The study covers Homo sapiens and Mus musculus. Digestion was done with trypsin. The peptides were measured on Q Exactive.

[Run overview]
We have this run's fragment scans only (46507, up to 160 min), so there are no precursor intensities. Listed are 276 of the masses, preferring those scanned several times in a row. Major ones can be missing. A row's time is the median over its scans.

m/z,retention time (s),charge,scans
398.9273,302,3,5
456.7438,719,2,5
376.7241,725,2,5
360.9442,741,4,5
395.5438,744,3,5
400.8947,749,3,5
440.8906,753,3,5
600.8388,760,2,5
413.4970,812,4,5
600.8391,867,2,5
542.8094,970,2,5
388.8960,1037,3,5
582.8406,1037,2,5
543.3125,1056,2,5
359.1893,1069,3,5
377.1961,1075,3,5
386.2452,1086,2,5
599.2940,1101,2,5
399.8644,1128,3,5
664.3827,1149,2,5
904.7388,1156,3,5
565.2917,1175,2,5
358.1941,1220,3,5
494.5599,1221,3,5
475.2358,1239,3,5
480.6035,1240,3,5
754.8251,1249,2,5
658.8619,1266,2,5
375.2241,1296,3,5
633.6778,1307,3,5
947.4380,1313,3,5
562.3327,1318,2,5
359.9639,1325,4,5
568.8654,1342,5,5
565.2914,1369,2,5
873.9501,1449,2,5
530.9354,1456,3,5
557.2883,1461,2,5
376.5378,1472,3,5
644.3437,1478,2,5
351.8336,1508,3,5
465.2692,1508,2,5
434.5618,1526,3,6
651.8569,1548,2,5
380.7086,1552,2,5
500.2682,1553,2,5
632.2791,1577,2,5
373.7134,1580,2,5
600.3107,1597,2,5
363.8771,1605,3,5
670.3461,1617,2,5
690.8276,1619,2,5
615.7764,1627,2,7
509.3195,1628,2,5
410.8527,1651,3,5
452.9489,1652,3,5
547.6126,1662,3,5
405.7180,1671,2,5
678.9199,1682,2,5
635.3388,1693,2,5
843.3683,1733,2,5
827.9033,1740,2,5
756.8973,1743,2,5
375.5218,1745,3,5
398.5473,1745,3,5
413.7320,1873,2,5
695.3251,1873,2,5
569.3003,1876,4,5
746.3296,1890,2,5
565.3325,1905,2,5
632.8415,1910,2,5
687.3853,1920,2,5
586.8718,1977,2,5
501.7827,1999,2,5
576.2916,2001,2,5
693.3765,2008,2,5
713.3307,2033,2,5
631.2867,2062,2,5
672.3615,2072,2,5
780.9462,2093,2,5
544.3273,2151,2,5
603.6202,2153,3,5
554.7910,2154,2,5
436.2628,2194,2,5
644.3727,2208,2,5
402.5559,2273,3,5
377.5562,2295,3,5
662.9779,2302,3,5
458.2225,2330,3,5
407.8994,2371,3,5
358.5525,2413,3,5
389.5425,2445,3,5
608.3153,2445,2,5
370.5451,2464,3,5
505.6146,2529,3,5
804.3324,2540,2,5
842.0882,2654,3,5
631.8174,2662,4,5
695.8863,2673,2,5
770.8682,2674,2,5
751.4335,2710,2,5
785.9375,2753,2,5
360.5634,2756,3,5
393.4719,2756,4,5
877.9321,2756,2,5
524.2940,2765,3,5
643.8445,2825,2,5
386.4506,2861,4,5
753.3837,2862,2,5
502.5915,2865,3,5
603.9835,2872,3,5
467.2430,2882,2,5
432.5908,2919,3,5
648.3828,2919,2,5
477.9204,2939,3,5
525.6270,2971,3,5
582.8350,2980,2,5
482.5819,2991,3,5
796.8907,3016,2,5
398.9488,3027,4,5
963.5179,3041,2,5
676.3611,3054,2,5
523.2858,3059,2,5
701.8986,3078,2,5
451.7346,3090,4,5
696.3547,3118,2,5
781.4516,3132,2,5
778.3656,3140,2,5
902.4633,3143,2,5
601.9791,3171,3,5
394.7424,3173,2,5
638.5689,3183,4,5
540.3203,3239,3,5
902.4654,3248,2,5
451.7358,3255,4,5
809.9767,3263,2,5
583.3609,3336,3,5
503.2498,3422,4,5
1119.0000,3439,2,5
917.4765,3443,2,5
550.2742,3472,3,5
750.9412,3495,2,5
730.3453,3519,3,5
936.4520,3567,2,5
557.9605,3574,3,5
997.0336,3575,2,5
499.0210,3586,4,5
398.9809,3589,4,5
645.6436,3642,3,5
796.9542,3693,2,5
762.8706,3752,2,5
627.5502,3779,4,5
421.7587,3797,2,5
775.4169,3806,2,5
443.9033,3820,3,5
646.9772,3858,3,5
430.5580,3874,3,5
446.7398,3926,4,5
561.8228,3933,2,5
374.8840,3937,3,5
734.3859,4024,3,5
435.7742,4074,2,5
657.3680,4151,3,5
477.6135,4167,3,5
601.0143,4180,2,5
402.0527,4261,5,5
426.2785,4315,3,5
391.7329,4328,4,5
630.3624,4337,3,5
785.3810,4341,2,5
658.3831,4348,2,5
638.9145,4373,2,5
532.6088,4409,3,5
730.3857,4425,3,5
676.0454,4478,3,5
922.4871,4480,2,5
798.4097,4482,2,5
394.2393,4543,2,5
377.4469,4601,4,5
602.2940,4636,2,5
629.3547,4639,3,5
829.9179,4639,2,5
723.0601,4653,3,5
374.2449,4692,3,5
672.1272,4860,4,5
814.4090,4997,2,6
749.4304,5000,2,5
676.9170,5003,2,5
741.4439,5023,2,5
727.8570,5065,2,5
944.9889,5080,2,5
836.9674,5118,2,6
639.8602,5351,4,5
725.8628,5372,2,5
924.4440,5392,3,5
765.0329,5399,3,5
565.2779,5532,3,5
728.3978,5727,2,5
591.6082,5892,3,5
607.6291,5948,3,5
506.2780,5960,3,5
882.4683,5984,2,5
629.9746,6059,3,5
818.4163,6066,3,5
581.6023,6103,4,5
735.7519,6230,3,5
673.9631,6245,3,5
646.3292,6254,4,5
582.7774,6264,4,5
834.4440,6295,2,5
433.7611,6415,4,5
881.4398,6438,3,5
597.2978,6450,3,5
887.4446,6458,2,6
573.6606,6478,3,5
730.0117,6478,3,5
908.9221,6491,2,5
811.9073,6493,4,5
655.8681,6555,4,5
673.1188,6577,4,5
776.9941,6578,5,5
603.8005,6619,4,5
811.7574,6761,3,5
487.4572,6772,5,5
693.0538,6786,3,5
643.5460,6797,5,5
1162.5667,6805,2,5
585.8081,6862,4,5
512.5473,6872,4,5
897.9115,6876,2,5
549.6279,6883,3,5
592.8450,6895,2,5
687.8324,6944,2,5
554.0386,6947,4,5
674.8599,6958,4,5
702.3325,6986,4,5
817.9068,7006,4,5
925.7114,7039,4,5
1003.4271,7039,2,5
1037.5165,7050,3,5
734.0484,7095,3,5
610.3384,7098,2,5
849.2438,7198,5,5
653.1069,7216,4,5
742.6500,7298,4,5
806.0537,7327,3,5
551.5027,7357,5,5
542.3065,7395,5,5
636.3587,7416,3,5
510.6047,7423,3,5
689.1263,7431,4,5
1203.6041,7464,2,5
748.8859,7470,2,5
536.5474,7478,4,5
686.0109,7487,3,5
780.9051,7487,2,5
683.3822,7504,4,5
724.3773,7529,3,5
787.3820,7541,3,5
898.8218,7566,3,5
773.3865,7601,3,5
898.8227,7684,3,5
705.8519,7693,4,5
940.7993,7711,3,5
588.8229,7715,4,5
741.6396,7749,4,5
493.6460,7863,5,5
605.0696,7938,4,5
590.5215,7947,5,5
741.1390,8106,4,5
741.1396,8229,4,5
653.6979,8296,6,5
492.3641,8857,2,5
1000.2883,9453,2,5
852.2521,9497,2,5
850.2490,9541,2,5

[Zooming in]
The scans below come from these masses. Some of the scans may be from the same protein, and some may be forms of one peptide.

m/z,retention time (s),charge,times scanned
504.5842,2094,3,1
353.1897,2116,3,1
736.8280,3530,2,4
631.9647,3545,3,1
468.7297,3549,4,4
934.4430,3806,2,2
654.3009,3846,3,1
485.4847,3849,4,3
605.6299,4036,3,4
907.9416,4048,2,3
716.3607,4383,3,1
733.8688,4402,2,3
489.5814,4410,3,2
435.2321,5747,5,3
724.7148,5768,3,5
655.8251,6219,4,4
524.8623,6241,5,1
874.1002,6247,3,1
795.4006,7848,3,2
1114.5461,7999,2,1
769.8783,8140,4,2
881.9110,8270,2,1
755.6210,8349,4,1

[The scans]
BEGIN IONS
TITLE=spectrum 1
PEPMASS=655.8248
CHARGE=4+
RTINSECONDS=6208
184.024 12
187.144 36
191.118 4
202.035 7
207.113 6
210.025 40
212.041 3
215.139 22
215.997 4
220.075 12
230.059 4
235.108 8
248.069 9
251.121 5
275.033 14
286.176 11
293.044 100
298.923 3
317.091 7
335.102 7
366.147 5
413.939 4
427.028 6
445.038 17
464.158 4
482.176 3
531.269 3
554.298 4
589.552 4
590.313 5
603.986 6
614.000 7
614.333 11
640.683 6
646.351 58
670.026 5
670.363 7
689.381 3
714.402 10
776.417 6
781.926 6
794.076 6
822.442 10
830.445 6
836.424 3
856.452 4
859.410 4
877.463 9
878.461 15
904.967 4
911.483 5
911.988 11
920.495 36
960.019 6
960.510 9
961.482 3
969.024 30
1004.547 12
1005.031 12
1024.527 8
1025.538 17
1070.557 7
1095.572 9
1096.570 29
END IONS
Hits:
1. C(+57.02)SSFMAPPVTDLGELRRRPGDMK (prob. 90%)
Interpreted peaks: 714.402 [y12++]; 822.442 [y14++]; 920.495 [y16++]; 614.000 [y16+++]; 969.024 [y17++]; 646.351 [y17+++]; 1004.547 [y18++]; 670.026 [y18+++]; 248.069 [b2+]; 335.102 [b3+]; 482.176 [b4+]; 911.483 [y16-H2O++]; 911.988 [y16-NH3++]; 960.019 [y17-H2O++]; 960.510 [y17-NH3++]; 230.059 [b2-H2O+]; 317.091 [b3-H2O+]; 464.158 [b4-H2O+]; 220.075 [a2+]; 366.147 [SFM internal]; 614.333 [y16+++ isotope]; 670.363 [y18+++ isotope]

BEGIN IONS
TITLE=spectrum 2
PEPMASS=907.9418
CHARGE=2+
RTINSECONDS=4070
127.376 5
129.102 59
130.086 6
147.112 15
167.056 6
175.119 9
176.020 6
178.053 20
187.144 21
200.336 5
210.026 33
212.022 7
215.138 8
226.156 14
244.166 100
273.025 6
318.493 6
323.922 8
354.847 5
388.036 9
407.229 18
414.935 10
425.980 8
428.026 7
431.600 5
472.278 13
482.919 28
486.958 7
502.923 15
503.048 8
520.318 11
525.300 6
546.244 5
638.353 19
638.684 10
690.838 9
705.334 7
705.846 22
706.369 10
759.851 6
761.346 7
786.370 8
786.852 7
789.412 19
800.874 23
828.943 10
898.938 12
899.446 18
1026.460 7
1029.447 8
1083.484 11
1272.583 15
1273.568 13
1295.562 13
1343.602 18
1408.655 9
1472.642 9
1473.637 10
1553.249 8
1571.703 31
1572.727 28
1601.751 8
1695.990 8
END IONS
Hits:
1. TLKEACDQHGPDLYPK (prob. 80%)
2. TLKEACDQHGPDIYPK (prob. 20%)
Interpreted peaks, assuming the first: 147.112 [y1+]; 244.166 [y2+]; 407.229 [y3+]; 520.318 [y4+]; 789.412 [y7+]; 1272.583 [y11+]; 1343.602 [y12+]; 1472.642 [y13+]; 800.874 [y14++]; 215.138 [b2+]; 472.278 [b4+]; 761.346 [b7+]; 1026.460 [b9+]; 1083.484 [b10+]; 1295.562 [b12+]; 1408.655 [b13+]; 1571.703 [b14+]; 786.370 [b14++]; 129.102 [y1-H2O+]; 130.086 [y1-NH3+]; 226.156 [y2-H2O+]; 525.300 [b5-H2O+]; 187.144 [a2+]; 898.938 [p-H2O++]; 899.446 [p-H2O++ isotope]; 1473.637 [y13+ isotope]

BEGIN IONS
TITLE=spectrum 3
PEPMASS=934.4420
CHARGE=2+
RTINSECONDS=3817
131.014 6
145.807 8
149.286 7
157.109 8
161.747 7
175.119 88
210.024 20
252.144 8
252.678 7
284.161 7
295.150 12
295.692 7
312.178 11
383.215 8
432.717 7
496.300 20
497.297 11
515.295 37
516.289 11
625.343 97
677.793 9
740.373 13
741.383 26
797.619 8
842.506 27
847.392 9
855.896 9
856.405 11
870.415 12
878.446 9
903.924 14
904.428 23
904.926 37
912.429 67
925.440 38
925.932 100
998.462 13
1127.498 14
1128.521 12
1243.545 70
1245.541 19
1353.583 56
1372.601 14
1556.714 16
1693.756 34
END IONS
Hits:
1. TSLGRPEEEEDELAHR (prob. 99%)
Interpreted peaks: 175.119 [y1+]; 312.178 [y2+]; 383.215 [y3+]; 496.300 [y4+]; 625.343 [y5+]; 740.373 [y6+]; 998.462 [y8+]; 1127.498 [y9+]; 1353.583 [y11+]; 515.295 [b5+]; 741.383 [b7+]; 1128.521 [b10+]; 1243.545 [b11+]; 1372.601 [b12+]; 1556.714 [b14+]; 1693.756 [b15+]; 847.392 [b15++]; 157.109 [y1-H2O+]; 295.150 [y2-NH3+]; 284.161 [b3-H2O+]; 677.793 [b12-H2O++]; 925.440 [p-H2O++]; 925.932 [p-NH3++]

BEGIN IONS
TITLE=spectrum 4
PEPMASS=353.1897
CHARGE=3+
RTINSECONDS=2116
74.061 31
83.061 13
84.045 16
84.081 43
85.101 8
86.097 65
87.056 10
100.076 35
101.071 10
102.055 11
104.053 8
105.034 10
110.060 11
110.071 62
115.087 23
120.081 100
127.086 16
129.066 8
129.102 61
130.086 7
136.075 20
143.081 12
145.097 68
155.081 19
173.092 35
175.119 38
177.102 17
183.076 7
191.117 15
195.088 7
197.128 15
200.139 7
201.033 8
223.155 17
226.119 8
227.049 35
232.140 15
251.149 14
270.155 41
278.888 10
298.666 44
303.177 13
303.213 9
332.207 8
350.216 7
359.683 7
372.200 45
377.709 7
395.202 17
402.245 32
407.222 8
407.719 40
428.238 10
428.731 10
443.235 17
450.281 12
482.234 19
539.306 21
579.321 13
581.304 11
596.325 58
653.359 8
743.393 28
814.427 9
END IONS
Hits:
1. ATAAFGHVQR (prob. 99%)
Interpreted peaks: 175.119 [y1+]; 303.177 [y2+]; 402.245 [y3+]; 539.306 [y4+]; 270.155 [y4++]; 596.325 [y5+]; 298.666 [y5++]; 743.393 [y6+]; 372.200 [y6++]; 814.427 [y7+]; 407.719 [y7++]; 443.235 [y8++]; 173.092 [b2+]; 155.081 [b2-H2O+]; 226.119 [b3-H2O+]; 145.097 [a2+]; 115.087 [AA-CO internal]; 143.081 [AA internal]; 195.088 [GH internal]; 74.061 [T immonium]; 84.045 [Q-NH3 immonium]; 101.071 [Q immonium]; 110.071 [H immonium]; 120.081 [F immonium]

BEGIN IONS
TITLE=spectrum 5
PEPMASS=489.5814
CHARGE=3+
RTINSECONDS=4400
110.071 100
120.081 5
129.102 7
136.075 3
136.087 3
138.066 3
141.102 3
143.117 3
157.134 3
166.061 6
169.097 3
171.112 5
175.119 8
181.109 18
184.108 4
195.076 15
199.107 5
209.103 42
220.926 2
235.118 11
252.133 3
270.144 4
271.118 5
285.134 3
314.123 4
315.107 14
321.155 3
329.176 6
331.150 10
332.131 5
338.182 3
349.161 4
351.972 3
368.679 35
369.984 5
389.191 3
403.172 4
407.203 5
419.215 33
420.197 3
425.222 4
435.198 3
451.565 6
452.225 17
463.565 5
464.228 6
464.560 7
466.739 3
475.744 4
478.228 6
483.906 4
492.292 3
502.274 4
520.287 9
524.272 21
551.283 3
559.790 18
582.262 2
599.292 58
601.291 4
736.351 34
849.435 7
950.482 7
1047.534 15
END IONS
Hits:
1. NPHAPTIHFNYR (prob. 99%)
Interpreted peaks: 175.119 [y1+]; 338.182 [y2+]; 452.225 [y3+]; 599.292 [y4+]; 736.351 [y5+]; 368.679 [y5++]; 849.435 [y6+]; 425.222 [y6++]; 950.482 [y7+]; 475.744 [y7++]; 1047.534 [y8+]; 524.272 [y8++]; 559.790 [y9++]; 419.215 [y10+++]; 451.565 [y11+++]; 349.161 [b3+]; 420.197 [b4+]; 321.155 [y2-NH3+]; 435.198 [y3-NH3+]; 582.262 [y4-NH3+]; 466.739 [y7-H2O++]; 195.076 [b2-NH3+]; 331.150 [b3-H2O+]; 332.131 [b3-NH3+]; 403.172 [b4-NH3+]; 184.108 [a2+]; 483.906 [p-NH3+++]; 141.102 [AP-CO internal]; 169.097 [AP internal]; 171.112 [PT-CO internal]; 181.109 [HA-CO internal]; 199.107 [PT internal]; 209.103 [HA internal]; 235.118 [PH internal]; 252.133 [APT-H2O internal]; 270.144 [APT internal]; 285.134 [HF internal]; 407.203 [HAPT internal]; 110.071 [H immonium]; 120.081 [F immonium]; 136.075 [Y immonium]

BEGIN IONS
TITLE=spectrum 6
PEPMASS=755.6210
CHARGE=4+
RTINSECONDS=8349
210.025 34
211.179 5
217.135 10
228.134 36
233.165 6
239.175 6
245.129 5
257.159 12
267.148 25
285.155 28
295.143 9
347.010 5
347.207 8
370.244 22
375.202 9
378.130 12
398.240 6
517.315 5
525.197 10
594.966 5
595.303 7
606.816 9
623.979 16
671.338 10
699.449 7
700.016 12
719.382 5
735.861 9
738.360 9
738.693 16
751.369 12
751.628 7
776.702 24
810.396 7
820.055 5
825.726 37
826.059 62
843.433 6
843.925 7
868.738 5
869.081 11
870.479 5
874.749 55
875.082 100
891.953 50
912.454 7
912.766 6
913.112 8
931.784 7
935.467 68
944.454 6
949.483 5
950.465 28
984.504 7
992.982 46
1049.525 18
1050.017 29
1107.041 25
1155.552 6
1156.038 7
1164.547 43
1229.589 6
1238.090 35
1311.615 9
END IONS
Hits:
1. GIGGIFFDDLDSPSKEEVFRFVQSCAR (prob. 99%)
Interpreted peaks: 810.396 [y7+]; 606.816 [y10++]; 671.338 [y11++]; 735.861 [y12++]; 843.433 [y14++]; 891.953 [y15++]; 594.966 [y15+++]; 935.467 [y16++]; 623.979 [y16+++]; 992.982 [y17++]; 1049.525 [y18++]; 700.016 [y18+++]; 1107.041 [y19++]; 738.360 [y19+++]; 1164.547 [y20++]; 776.702 [y20+++]; 1238.090 [y21++]; 825.726 [y21+++]; 1311.615 [y22++]; 874.749 [y22+++]; 912.454 [y23+++]; 950.465 [y25+++]; 228.134 [b3+]; 285.155 [b4+]; 398.240 [b5+]; 1155.552 [y20-H2O++]; 1156.038 [y20-NH3++]; 267.148 [b4-H2O+]; 257.159 [a4+]; 370.244 [a5+]; 751.369 [p-NH3++++]; 295.143 [FF internal]; 375.202 [FVQ internal]; 378.130 [FDD internal]; 525.197 [FFDD internal]; 595.303 [y15+++ isotope]; 738.693 [y19+++ isotope]; 826.059 [y21+++ isotope]; 875.082 [y22+++ isotope]; 1050.017 [y18++ isotope]

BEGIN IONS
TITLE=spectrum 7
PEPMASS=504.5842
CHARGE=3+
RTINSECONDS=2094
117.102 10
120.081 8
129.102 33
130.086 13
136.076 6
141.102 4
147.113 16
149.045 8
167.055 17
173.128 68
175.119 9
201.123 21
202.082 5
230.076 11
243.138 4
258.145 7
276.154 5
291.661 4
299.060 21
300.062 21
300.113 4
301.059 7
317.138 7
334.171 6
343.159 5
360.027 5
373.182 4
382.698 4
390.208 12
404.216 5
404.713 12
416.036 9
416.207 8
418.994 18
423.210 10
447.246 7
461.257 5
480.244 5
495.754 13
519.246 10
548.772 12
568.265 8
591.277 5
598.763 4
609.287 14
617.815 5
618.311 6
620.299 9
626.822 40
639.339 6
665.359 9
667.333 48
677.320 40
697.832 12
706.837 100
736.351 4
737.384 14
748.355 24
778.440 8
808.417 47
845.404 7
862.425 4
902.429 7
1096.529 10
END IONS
Hits:
1. VC(+57.02)RPPGPAGTEQSR (prob. 99%)
Interpreted peaks: 175.119 [y1+]; 390.208 [y3+]; 519.246 [y4+]; 620.299 [y5+]; 677.320 [y6+]; 748.355 [y7+]; 845.404 [y8+]; 423.210 [y8++]; 902.429 [y9+]; 1096.529 [y11+]; 548.772 [y11++]; 626.822 [y12++]; 706.837 [y13++]; 416.207 [b3+]; 667.333 [b6+]; 334.171 [b6++]; 382.698 [b7++]; 373.182 [y3-NH3+]; 617.815 [y12-H2O++]; 618.311 [y12-NH3++]; 697.832 [y13-H2O++]; 639.339 [a6+]; 317.138 [C(+57.02)R internal]
Another precursor seems to contribute: SIAKEGFEK [z=2] - 147.113 [y1+]; 201.123 [b2+]; 276.154 [y2+]; 480.244 [y4+]; 609.287 [y5+]; 737.384 [y6+]; 808.417 [y7+]; 862.425 [b8+]

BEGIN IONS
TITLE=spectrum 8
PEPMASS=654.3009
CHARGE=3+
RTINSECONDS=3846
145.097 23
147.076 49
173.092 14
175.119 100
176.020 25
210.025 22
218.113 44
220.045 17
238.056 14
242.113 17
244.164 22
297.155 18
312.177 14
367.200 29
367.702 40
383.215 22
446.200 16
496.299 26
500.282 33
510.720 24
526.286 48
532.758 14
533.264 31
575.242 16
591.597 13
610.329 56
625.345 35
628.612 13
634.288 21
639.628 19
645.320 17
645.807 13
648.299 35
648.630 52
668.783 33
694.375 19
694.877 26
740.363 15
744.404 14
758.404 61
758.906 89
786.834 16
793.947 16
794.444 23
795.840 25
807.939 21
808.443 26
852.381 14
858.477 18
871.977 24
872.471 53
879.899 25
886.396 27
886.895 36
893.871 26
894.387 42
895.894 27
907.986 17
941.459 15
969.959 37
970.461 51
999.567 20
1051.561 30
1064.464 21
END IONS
Compared with scan 3, the neutral mass is about 93.01 Da heavier. The peaks in common include scan 3's y1+, y2+, y3+, y4+, y5+ and y6+.
Hits:
1. ATSLGRPEEEEDELAHR + a sodium ion in place of a proton (+21.982 Da) (site open) (prob. 90%)
Interpreted peaks: 175.119 [y1+]; 312.177 [y2+]; 383.215 [y3+]; 496.299 [y4+]; 625.345 [y5+]; 740.363 [y6+]; 446.200 [y7++]; 510.720 [y8++]; 575.242 [y9++]; 173.092 [b2+]; 941.459 [b9+]; 668.783 [b12++]; 886.396 [y15-NH3++]; 242.113 [b3-H2O+]; 145.097 [a2+]; 648.299 [p-H2O+++]; 648.630 [p-NH3+++]; 886.895 [y15-NH3++ isotope]

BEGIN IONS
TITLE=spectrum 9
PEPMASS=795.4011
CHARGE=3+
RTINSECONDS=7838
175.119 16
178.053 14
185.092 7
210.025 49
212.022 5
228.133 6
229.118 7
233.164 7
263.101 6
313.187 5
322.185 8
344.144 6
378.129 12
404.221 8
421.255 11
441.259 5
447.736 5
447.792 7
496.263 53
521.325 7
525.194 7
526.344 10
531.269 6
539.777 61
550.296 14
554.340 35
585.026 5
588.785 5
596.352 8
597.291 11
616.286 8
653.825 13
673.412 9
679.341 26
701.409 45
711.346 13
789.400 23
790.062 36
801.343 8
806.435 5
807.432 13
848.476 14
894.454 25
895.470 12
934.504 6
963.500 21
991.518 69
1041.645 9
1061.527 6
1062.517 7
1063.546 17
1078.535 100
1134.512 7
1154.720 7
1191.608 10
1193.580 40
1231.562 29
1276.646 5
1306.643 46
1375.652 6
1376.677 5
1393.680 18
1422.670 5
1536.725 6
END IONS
Hits:
1. RGIGGIFFDDLDSPSKEEVFR (prob. 99%)
Interpreted peaks: 175.119 [y1+]; 322.185 [y2+]; 421.255 [y3+]; 550.296 [y4+]; 679.341 [y5+]; 807.432 [y6+]; 404.221 [y6++]; 894.454 [y7+]; 447.736 [y7++]; 991.518 [y8+]; 496.263 [y8++]; 1193.580 [y10+]; 597.291 [y10++]; 711.346 [y12++]; 1536.725 [y13+]; 441.259 [b5+]; 554.340 [b6+]; 701.409 [b7+]; 848.476 [b8+]; 963.500 [b9+]; 1078.535 [b10+]; 539.777 [b10++]; 1191.608 [b11+]; 1306.643 [b12+]; 653.825 [b12++]; 1393.680 [b13+]; 1061.527 [y9-NH3+]; 531.269 [y9-NH3++]; 588.785 [y10-NH3++]; 1375.652 [b13-H2O+]; 526.344 [a6+]; 673.412 [a7+]; 789.400 [p-H2O+++]; 185.092 [SP internal]; 228.133 [GIG internal]; 229.118 [DL internal]; 263.101 [FD internal]; 313.187 [PSK internal]; 344.144 [DDL internal]; 378.129 [FDD internal]; 525.194 [FFDD internal]

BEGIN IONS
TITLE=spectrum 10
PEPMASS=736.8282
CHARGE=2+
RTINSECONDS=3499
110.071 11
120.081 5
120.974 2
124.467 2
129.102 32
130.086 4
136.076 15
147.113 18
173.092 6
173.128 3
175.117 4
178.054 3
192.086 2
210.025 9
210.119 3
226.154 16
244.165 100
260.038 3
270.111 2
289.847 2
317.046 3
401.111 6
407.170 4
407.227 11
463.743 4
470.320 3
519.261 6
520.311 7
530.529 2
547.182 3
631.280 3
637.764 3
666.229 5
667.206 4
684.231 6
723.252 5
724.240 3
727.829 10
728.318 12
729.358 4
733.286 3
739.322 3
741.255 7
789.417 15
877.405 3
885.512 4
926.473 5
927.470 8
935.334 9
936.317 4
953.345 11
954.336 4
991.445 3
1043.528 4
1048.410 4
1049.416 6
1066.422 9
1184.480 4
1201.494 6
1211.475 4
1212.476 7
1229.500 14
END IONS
Hits:
1. EACDQHGPDLYPK (prob. 80%)
2. EACDQHGPDIYPK (prob. 20%)
Interpreted peaks, assuming the first: 147.113 [y1+]; 244.165 [y2+]; 407.227 [y3+]; 520.311 [y4+]; 789.417 [y7+]; 926.473 [y8+]; 463.743 [y8++]; 547.182 [b5+]; 684.231 [b6+]; 741.255 [b7+]; 953.345 [b9+]; 1066.422 [b10+]; 1229.500 [b11+]; 129.102 [y1-H2O+]; 130.086 [y1-NH3+]; 226.154 [y2-H2O+]; 519.261 [y9-NH3++]; 401.111 [b4-H2O+]; 666.229 [b6-H2O+]; 667.206 [b6-NH3+]; 723.252 [b7-H2O+]; 724.240 [b7-NH3+]; 935.334 [b9-H2O+]; 936.317 [b9-NH3+]; 1048.410 [b10-H2O+]; 1049.416 [b10-NH3+]; 1211.475 [b11-H2O+]; 1212.476 [b11-NH3+]; 173.092 [a2+]; 1201.494 [a11+]; 727.829 [p-H2O++]; 728.318 [p-NH3++]; 407.170 [HGPD internal]; 110.071 [H immonium]; 136.076 [Y immonium]

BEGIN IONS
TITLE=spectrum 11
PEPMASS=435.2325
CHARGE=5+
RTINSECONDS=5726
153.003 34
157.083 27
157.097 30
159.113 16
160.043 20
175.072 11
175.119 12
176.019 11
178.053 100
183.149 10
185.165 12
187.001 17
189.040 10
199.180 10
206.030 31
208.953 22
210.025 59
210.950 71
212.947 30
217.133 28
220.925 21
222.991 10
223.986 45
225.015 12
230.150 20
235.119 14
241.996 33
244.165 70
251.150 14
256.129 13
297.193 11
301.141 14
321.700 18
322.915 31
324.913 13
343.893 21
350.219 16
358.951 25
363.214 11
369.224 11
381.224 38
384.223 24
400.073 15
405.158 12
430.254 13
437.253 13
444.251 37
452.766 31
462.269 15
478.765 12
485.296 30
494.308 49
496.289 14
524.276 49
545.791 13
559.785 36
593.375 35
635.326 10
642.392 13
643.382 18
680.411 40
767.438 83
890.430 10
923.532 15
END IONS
Hits:
1. TKDGKLPFC(+57.02)AMGVSSVIHPK (prob. 99%)
Interpreted peaks: 244.165 [y2+]; 381.224 [y3+]; 494.308 [y4+]; 593.375 [y5+]; 297.193 [y5++]; 680.411 [y6+]; 767.438 [y7+]; 384.223 [y7++]; 923.532 [y9+]; 462.269 [y9++]; 230.150 [b2+]; 643.382 [b6+]; 444.251 [b8++]; 559.785 [b10++]; 363.214 [y3-H2O+]; 350.219 [VIH internal]; 405.158 [PFC(+57.02) internal]; 437.253 [SVIH internal]

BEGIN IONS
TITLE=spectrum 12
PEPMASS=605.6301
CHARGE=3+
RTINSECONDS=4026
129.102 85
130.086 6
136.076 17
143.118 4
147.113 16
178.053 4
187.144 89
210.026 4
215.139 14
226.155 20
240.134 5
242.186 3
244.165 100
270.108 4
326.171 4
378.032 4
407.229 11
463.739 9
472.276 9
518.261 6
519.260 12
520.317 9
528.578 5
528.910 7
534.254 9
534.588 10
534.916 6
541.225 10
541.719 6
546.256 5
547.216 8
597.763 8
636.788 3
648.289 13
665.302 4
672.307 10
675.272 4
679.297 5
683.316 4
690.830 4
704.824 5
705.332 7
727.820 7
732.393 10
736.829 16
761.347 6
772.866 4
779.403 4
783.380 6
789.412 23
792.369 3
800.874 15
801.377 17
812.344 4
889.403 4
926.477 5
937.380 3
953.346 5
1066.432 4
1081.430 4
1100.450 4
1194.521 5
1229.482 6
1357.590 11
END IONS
Hits:
1. TLKEACDQHGPDLYPK (prob. 80%)
2. TLKEACDQHGPDIYPK (prob. 20%)
Interpreted peaks, assuming the first: 147.113 [y1+]; 244.165 [y2+]; 407.229 [y3+]; 520.317 [y4+]; 732.393 [y6+]; 789.412 [y7+]; 926.477 [y8+]; 463.739 [y8++]; 636.788 [y11++]; 672.307 [y12++]; 736.829 [y13++]; 800.874 [y14++]; 534.254 [y14+++]; 215.139 [b2+]; 472.276 [b4+]; 761.347 [b7+]; 889.403 [b8+]; 648.289 [b12++]; 704.824 [b13++]; 129.102 [y1-H2O+]; 130.086 [y1-NH3+]; 226.155 [y2-H2O+]; 519.260 [y9-NH3++]; 727.820 [y13-H2O++]; 792.369 [y14-NH3++]; 187.144 [a2+]; 242.186 [LK internal]; 270.108 [GPD internal]; 326.171 [PDL internal]; 136.076 [Y immonium]; 534.588 [y14+++ isotope]; 705.332 [b13++ isotope]; 801.377 [y14++ isotope]

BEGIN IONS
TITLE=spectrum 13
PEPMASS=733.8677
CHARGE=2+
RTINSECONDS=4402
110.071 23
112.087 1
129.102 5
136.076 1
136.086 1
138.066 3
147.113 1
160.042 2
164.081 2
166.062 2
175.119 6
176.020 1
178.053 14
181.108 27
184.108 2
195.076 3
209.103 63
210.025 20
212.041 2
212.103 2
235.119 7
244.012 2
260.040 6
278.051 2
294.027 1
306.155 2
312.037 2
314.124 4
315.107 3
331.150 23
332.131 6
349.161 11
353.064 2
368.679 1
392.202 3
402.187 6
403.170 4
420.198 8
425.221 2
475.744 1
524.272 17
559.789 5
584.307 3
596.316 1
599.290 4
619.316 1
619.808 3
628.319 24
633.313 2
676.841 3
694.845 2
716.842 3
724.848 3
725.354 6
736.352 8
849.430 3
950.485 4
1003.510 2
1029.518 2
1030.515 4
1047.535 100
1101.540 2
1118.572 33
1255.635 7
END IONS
Same neutral mass as scan 5, at another charge and at about the same time. Recurring here: that scan's y5+, y6+, y6++, y7+, y7++, y8+, y8++ and y9++.
Hits:
1. NPHAPTIHFNYR (prob. 99%)
Interpreted peaks: 175.119 [y1+]; 599.290 [y4+]; 736.352 [y5+]; 849.430 [y6+]; 425.221 [y6++]; 950.485 [y7+]; 475.744 [y7++]; 1047.535 [y8+]; 524.272 [y8++]; 1118.572 [y9+]; 559.789 [y9++]; 1255.635 [y10+]; 628.319 [y10++]; 676.841 [y11++]; 212.103 [b2+]; 349.161 [b3+]; 420.198 [b4+]; 1029.518 [y8-H2O+]; 1030.515 [y8-NH3+]; 1101.540 [y9-NH3+]; 619.316 [y10-H2O++]; 619.808 [y10-NH3++]; 195.076 [b2-NH3+]; 331.150 [b3-H2O+]; 332.131 [b3-NH3+]; 402.187 [b4-H2O+]; 403.170 [b4-NH3+]; 184.108 [a2+]; 392.202 [a4+]; 725.354 [p-NH3++]; 181.108 [HA-CO internal]; 209.103 [HA internal]; 235.119 [PH internal]; 306.155 [PHA internal]; 596.316 [PTIHF internal]; 110.071 [H immonium]; 112.087 [R-NH3 immonium]; 136.076 [Y immonium]

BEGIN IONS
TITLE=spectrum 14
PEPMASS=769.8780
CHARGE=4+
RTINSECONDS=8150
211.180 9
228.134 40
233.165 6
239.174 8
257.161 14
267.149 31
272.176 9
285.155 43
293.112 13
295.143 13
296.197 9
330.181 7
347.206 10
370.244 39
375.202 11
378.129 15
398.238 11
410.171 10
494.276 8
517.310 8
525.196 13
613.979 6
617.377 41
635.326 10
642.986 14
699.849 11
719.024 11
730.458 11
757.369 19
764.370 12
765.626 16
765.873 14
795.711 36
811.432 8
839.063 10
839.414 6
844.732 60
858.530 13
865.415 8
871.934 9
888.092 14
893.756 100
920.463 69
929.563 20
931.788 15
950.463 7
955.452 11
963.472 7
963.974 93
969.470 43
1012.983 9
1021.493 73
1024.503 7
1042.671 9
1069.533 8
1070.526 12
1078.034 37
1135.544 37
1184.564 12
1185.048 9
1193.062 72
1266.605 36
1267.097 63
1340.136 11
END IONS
Relative to scan 6, the neutral mass is about 57.03 Da heavier. Shared peaks include scan 6's b3+, b4+ and b5+. Shifted by that mass, divided by the ion's charge: that scan's y10++ to 635.326, y11++ to 699.849, y12++ to 764.370, y14++ to 871.934, y15++ to 920.463.
Hits:
1. GIGGIFFDDLDSPSKEEVFRFVQSC(+57.02)AR (prob. 99%)
Interpreted peaks: 635.326 [y10++]; 699.849 [y11++]; 764.370 [y12++]; 871.934 [y14++]; 920.463 [y15++]; 613.979 [y15+++]; 963.974 [y16++]; 642.986 [y16+++]; 1021.493 [y17++]; 1078.034 [y18++]; 719.024 [y18+++]; 1135.544 [y19++]; 757.369 [y19+++]; 1193.062 [y20++]; 795.711 [y20+++]; 1266.605 [y21++]; 844.732 [y21+++]; 1340.136 [y22++]; 893.756 [y22+++]; 950.463 [y24+++]; 969.470 [y25+++]; 228.134 [b3+]; 285.155 [b4+]; 398.238 [b5+]; 955.452 [y16-NH3++]; 1012.983 [y17-NH3++]; 1069.533 [y18-NH3++]; 1184.564 [y20-NH3++]; 267.149 [b4-H2O+]; 257.161 [a4+]; 370.244 [a5+]; 765.626 [p-NH3++++]; 295.143 [FF internal]; 375.202 [FVQ internal]; 378.129 [FDD internal]; 410.171 [FFD internal]; 525.196 [FFDD internal]; 765.873 [p-NH3++++ isotope]; 1267.097 [y21++ isotope]
Another precursor seems to contribute: WIQGLQETNPTLAQIPVVFR [z=3] - 617.377 [y5+]; 730.458 [y6+]; 929.563 [y8+]; 1070.526 [b9+]

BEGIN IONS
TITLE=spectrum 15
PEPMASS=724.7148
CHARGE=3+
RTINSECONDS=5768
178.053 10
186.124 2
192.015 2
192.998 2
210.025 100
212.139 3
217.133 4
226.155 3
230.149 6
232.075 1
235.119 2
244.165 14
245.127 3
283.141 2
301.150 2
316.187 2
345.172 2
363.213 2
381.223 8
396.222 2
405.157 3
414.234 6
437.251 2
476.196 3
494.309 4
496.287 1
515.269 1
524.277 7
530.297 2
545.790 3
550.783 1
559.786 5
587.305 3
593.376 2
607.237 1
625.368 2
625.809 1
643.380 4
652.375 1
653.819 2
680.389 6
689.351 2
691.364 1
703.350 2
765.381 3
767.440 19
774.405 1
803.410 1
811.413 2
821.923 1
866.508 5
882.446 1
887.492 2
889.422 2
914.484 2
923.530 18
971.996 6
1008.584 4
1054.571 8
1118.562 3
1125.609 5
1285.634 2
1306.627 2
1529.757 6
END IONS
The same neutral mass as scan 11, at another charge. Recurring here: scan 11's b6+, b10++, y2+, y3+, y4+, y5+, y7+ and y9+.
Hits:
1. TKDGKLPFC(+57.02)AMGVSSVIHPK (prob. 99%)
Interpreted peaks: 244.165 [y2+]; 381.223 [y3+]; 494.309 [y4+]; 593.376 [y5+]; 767.440 [y7+]; 866.508 [y8+]; 923.530 [y9+]; 1054.571 [y10+]; 1125.609 [y11+]; 1285.634 [y12+]; 1529.757 [y14+]; 765.381 [y14++]; 821.923 [y15++]; 914.484 [y17++]; 971.996 [y18++]; 230.149 [b2+]; 345.172 [b3+]; 530.297 [b5+]; 643.380 [b6+]; 887.492 [b8+]; 1118.562 [b10+]; 559.786 [b10++]; 1306.627 [b12+]; 653.819 [b12++]; 703.350 [b13++]; 226.155 [y2-H2O+]; 363.213 [y3-H2O+]; 212.139 [b2-H2O+]; 625.368 [b6-H2O+]; 550.783 [b10-H2O++]; 186.124 [GK internal]; 217.133 [PF-CO internal]; 232.075 [C(+57.02)A internal]; 235.119 [HP internal]; 245.127 [PF internal]; 301.150 [KDG internal]; 405.157 [PFC(+57.02) internal]; 414.234 [DGKL internal]; 437.251 [SVIH internal]; 476.196 [PFC(+57.02)A internal]; 607.237 [PFC(+57.02)AM internal]

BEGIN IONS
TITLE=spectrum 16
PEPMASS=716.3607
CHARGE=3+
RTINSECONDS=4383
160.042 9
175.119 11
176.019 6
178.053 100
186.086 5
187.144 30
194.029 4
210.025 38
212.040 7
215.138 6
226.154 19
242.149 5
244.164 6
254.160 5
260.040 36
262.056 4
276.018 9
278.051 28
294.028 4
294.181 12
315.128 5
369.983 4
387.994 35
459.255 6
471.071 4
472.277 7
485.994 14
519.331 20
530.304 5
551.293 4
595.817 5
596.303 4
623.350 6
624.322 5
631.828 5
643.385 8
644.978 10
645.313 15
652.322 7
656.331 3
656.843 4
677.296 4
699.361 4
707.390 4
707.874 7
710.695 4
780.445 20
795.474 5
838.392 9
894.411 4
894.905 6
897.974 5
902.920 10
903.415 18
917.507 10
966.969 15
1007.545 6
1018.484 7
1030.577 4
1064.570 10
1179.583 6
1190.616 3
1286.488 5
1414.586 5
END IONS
Hits:
1. TLKEAC(+57.02)DQHGPDLYPKFK (prob. 70%)
2. TLKEAC(+57.02)DQHGPDIYPKFK (prob. 20%)
Interpreted peaks, assuming the first: 294.181 [y2+]; 519.331 [y4+]; 795.474 [y6+]; 1007.545 [y8+]; 1064.570 [y9+]; 838.392 [y14++]; 902.920 [y15++]; 966.969 [y16++]; 644.978 [y16+++]; 215.138 [b2+]; 472.277 [b4+]; 656.843 [y11-NH3++]; 894.411 [y15-NH3++]; 187.144 [a2+]; 645.313 [y16+++ isotope]; 894.905 [y15-NH3++ isotope]; 903.415 [y15++ isotope]

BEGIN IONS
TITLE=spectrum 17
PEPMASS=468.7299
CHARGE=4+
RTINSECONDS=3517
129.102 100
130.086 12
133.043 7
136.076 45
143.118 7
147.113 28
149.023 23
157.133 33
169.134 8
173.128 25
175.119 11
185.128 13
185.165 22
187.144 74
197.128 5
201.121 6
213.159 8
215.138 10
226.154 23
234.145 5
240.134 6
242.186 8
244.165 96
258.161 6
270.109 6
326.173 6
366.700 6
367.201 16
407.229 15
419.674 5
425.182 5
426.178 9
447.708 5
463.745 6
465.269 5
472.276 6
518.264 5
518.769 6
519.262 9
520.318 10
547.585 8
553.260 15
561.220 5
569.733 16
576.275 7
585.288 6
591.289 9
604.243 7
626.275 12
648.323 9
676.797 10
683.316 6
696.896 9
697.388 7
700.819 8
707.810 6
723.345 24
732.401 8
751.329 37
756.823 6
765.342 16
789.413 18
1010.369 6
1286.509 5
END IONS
Hits:
1. TLKEAC(+57.02)DQHGPDLYPK (prob. 75%)
2. TLKEAC(+57.02)DQHGPDIYPK (prob. 25%)
Interpreted peaks, assuming the first: 147.113 [y1+]; 244.165 [y2+]; 407.229 [y3+]; 520.318 [y4+]; 732.401 [y6+]; 366.700 [y6++]; 789.413 [y7+]; 463.745 [y8++]; 585.288 [y10++]; 700.819 [y12++]; 765.342 [y13++]; 553.260 [y14+++]; 215.138 [b2+]; 472.276 [b4+]; 676.797 [b12++]; 129.102 [y1-H2O+]; 130.086 [y1-NH3+]; 226.154 [y2-H2O+]; 518.769 [y9-H2O++]; 519.262 [y9-NH3++]; 576.275 [y10-H2O++]; 756.823 [y13-NH3++]; 197.128 [b2-H2O+]; 187.144 [a2+]; 242.186 [LK internal]; 270.109 [GPD internal]; 326.173 [PDL internal]; 133.043 [C(cam) immonium]; 136.076 [Y immonium]

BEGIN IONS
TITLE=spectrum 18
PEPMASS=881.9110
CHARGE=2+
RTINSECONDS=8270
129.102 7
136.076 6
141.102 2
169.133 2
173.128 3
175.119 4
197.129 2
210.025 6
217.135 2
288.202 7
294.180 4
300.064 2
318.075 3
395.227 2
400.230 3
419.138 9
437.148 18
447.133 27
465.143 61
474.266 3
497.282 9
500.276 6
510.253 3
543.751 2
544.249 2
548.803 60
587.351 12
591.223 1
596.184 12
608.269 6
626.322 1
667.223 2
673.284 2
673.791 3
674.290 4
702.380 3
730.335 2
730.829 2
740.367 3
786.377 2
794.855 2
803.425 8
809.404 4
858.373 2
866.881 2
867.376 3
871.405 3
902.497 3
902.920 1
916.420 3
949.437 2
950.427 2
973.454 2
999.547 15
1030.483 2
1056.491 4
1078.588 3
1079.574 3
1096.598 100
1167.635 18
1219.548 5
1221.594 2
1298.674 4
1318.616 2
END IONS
Hits:
1. C(+39.99)SSFMAPPVTDLGELR (prob. 70%)
Interpreted peaks: 175.119 [y1+]; 288.202 [y2+]; 474.266 [y4+]; 587.351 [y5+]; 702.380 [y6+]; 803.425 [y7+]; 902.497 [y8+]; 999.547 [y9+]; 500.276 [y9++]; 1096.598 [y10+]; 548.803 [y10++]; 1167.635 [y11+]; 1298.674 [y12+]; 318.075 [b3+]; 465.143 [b4+]; 596.184 [b5+]; 667.223 [b6+]; 1078.588 [y10-H2O+]; 1079.574 [y10-NH3+]; 300.064 [b3-H2O+]; 447.133 [b4-H2O+]; 437.148 [a4+]; 169.133 [PV-CO internal]; 197.129 [PV internal]; 294.180 [PPV internal]; 395.227 [PPVT internal]; 510.253 [PPVTD internal]

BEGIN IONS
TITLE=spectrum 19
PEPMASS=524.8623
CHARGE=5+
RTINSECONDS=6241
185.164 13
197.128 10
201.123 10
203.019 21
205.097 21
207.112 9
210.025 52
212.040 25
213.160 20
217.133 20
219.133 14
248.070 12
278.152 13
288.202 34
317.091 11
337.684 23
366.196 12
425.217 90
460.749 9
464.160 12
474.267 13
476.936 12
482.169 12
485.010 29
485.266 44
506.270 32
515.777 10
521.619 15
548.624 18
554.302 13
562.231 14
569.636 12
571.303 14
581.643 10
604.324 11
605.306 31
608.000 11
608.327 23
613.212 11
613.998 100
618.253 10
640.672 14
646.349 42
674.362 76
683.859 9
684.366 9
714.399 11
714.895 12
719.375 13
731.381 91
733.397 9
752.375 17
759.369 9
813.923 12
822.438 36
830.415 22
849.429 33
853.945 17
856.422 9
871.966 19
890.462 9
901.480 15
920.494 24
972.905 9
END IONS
The same neutral mass as scan 1, in a different charge state. Shared peaks include scan 1's b2+, b4+, y12++, y14++, y16++, y16+++ and y17+++.
Hits:
1. C(+57.02)SSFMAPPVTDLGELRRRPGDMK (prob. 90%)
Interpreted peaks: 278.152 [y2+]; 714.399 [y12++]; 822.438 [y14++]; 548.624 [y14+++]; 871.966 [y15++]; 581.643 [y15+++]; 920.494 [y16++]; 613.998 [y16+++]; 646.349 [y17+++]; 248.070 [b2+]; 482.169 [b4+]; 613.212 [b5+]; 813.923 [y14-NH3++]; 317.091 [b3-H2O+]; 464.160 [b4-H2O+]; 714.895 [y12++ isotope]

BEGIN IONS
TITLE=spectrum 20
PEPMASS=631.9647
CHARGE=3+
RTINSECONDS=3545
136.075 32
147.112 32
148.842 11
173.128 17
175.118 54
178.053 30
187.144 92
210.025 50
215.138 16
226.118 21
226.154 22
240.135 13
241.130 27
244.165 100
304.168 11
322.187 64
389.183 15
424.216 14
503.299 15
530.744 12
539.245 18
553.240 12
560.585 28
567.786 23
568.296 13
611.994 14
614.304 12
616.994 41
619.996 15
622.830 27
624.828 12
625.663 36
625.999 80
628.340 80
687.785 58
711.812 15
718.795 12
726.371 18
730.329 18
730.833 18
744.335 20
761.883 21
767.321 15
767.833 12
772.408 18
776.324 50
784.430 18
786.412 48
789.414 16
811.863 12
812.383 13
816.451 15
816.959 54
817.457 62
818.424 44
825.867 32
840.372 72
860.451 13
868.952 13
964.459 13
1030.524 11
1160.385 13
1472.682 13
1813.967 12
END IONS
Hits:
1. TLKEAC(+57.02)DQHGPDLYPK and a sodium ion in place of a proton (+21.982 Da), position not fixed by the fragments (prob. 70%)
2. TLKEAC(+57.02)DQHGPDIYPK, carrying a sodium ion in place of a proton (+21.982 Da) at an undetermined site (prob. 15%)
Interpreted peaks, assuming the first: 147.112 [y1+]; 244.165 [y2+]; 789.414 [y7+]; 711.812 [y12++]; 776.324 [y13++]; 840.372 [y14++]; 560.585 [y14+++]; 215.138 [b2+]; 553.240 [b9++]; 687.785 [b12++]; 744.335 [b13++]; 825.867 [b14++]; 226.154 [y2-H2O+]; 767.321 [y13-H2O++]; 187.144 [a2+]; 136.075 [Y immonium]

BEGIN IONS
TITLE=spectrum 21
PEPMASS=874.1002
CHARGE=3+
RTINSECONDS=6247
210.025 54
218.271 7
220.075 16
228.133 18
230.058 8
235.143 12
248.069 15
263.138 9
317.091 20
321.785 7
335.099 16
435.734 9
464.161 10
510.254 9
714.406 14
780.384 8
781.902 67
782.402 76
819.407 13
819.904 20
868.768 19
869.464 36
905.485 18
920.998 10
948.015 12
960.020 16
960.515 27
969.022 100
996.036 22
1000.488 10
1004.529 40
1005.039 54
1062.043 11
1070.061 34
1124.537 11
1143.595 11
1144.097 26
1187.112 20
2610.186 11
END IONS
Same neutral mass as scan 1, at another charge. Recurring here: that scan's b2+, b3+, y12++, y17++ and y18++.
Hits:
1. C(+57.02)SSFMAPPVTDLGELRRRPGDMK (prob. 90%)
Interpreted peaks: 714.406 [y12++]; 969.022 [y17++]; 1004.529 [y18++]; 1070.061 [y19++]; 1143.595 [y20++]; 1187.112 [y21++]; 248.069 [b2+]; 335.099 [b3+]; 960.020 [y17-H2O++]; 960.515 [y17-NH3++]; 996.036 [y18-NH3++]; 230.058 [b2-H2O+]; 317.091 [b3-H2O+]; 464.161 [b4-H2O+]; 220.075 [a2+]; 510.254 [PPVTD internal]; 1005.039 [y18++ isotope]; 1144.097 [y20++ isotope]

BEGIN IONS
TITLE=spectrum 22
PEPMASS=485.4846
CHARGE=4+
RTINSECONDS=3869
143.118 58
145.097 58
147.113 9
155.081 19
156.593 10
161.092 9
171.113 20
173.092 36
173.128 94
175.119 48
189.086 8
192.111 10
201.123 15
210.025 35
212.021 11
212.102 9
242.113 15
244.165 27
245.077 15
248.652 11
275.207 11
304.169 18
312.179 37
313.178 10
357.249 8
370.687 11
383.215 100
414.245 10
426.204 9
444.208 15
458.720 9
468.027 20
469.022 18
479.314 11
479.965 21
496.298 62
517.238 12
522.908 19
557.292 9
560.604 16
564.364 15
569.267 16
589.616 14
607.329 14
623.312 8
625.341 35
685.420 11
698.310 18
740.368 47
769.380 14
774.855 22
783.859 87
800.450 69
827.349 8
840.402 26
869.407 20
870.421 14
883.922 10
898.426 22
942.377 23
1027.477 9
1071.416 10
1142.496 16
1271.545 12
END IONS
Against scan 8, this peptide measures about 21.97 Da lighter. The peaks in common include that scan's b2+, y1+, y2+, y3+, y4+, y5+ and y6+.
Hits:
1. ATSLGRPEEEEDELAHR (prob. 99%)
Interpreted peaks: 175.119 [y1+]; 312.179 [y2+]; 156.593 [y2++]; 383.215 [y3+]; 192.111 [y3++]; 496.298 [y4+]; 248.652 [y4++]; 625.341 [y5+]; 313.178 [y5++]; 740.368 [y6+]; 370.687 [y6++]; 869.407 [y7+]; 783.859 [y13++]; 522.908 [y13+++]; 840.402 [y14++]; 560.604 [y14+++]; 883.922 [y15++]; 589.616 [y15+++]; 173.092 [b2+]; 607.329 [y5-H2O+]; 304.169 [y5-H2O++]; 426.204 [y7-H2O++]; 774.855 [y13-H2O++]; 155.081 [b2-H2O+]; 242.113 [b3-H2O+]; 145.097 [a2+]; 143.118 [LG-CO internal]; 161.092 [TS-CO internal]; 171.113 [LG internal]; 173.128 [SL-CO internal]; 189.086 [TS internal]; 201.123 [SL internal]; 245.077 [ED internal]; 414.245 [SLGR internal]

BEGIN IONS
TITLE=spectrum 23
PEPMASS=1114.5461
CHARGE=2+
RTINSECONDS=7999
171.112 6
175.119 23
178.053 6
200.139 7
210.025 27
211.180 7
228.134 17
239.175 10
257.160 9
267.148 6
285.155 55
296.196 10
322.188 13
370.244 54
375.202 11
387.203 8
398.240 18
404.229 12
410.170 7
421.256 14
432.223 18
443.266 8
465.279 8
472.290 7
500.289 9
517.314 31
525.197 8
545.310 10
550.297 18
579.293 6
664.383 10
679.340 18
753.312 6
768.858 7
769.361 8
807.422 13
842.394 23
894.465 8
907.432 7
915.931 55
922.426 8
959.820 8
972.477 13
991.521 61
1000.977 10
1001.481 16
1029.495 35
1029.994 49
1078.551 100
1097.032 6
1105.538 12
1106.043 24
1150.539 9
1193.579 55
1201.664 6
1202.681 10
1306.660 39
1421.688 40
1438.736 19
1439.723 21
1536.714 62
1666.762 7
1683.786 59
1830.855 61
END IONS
Against scan 9, this peptide measures about 156.10 Da lighter. Recurring here: scan 9's y2+, y3+, y4+, y5+, y7+, y8+, y10+ and y13+. Shifted by that mass: that scan's b5+ to 285.155 (b4+ here), b6+ to 398.240 (b5+ here), b7+ to 545.310 (b6+ here), b10+ to 922.426 (b9+ here), b12+ to 1150.539 (b11+ here).
Hits:
1. GIGGIFFDDLDSPSKEEVFR (prob. 99%)
Interpreted peaks: 175.119 [y1+]; 322.188 [y2+]; 421.256 [y3+]; 550.297 [y4+]; 679.340 [y5+]; 894.465 [y7+]; 991.521 [y8+]; 1078.551 [y9+]; 1193.579 [y10+]; 1306.660 [y11+]; 1421.688 [y12+]; 1536.714 [y13+]; 768.858 [y13++]; 1683.786 [y14+]; 842.394 [y14++]; 1830.855 [y15+]; 915.931 [y15++]; 972.477 [y16++]; 1000.977 [y17++]; 1029.495 [y18++]; 171.112 [b2+]; 228.134 [b3+]; 285.155 [b4+]; 398.240 [b5+]; 545.310 [b6+]; 922.426 [b9+]; 1150.539 [b11+]; 404.229 [y3-NH3+]; 1666.762 [y14-NH3+]; 267.148 [b4-H2O+]; 200.139 [a3+]; 257.160 [a4+]; 370.244 [a5+]; 517.314 [a6+]; 1105.538 [p-H2O++]; 1106.043 [p-NH3++]; 375.202 [GGIF internal]; 410.170 [FFD internal]; 525.197 [FFDD internal]; 769.361 [y13++ isotope]; 1001.481 [y17++ isotope]; 1029.994 [y18++ isotope]

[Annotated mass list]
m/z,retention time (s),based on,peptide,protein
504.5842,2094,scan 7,VC(+57.02)RPPGPAGTEQSR,CPOX
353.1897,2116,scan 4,ATAAFGHVQR,CPOX
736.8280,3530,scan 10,EACDQHGPDLYPK (I or L uncertain),CPOX
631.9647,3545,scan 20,"TLKEAC(+57.02)DQHGPDLYPK plus a sodium ion in place of a proton (+21.982 Da), site not determined (I or L uncertain)",CPOX
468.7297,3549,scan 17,TLKEAC(+57.02)DQHGPDLYPK (I or L uncertain),CPOX
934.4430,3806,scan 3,TSLGRPEEEEDELAHR,CPOX
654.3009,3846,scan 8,"ATSLGRPEEEEDELAHR, carrying a sodium ion in place of a proton (+21.982 Da) at an undetermined site",CPOX
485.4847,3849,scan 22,ATSLGRPEEEEDELAHR,CPOX
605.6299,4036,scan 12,TLKEACDQHGPDLYPK (I or L uncertain),CPOX
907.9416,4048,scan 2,TLKEACDQHGPDLYPK (I or L uncertain),CPOX
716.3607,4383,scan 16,TLKEAC(+57.02)DQHGPDLYPKFK (I or L uncertain),CPOX
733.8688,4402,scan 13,NPHAPTIHFNYR,CPOX
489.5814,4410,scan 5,NPHAPTIHFNYR,CPOX
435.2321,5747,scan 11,TKDGKLPFC(+57.02)AMGVSSVIHPK,CPOX
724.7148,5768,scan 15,TKDGKLPFC(+57.02)AMGVSSVIHPK,CPOX
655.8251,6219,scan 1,C(+57.02)SSFMAPPVTDLGELRRRPGDMK,CPOX
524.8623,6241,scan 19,C(+57.02)SSFMAPPVTDLGELRRRPGDMK,CPOX
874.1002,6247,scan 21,C(+57.02)SSFMAPPVTDLGELRRRPGDMK,CPOX
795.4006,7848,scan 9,RGIGGIFFDDLDSPSKEEVFR,CPOX
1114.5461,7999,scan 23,GIGGIFFDDLDSPSKEEVFR,CPOX
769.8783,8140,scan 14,GIGGIFFDDLDSPSKEEVFRFVQSC(+57.02)AR,CPOX
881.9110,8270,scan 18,C(+39.99)SSFMAPPVTDLGELR (uncertain),"CPOX, if the peptide is right"
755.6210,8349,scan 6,GIGGIFFDDLDSPSKEEVFRFVQSCAR,CPOX

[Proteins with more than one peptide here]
- Scans 1, 2, 3, 4, 5, 6, 7, 8, 9, 10, 11, 12, 13, 14, 15, 16, 17, 19, 20, 21, 22 and 23: 13 peptides of Oxygen-dependent coproporphyrinogen-III oxidase, mitochondrial (CPOX, P36551). These scans cover residues 47-60, 89-98, 110-149, 231-262, 299-316 and 332-359 of its 454 residues. Scan 18 may belong here too.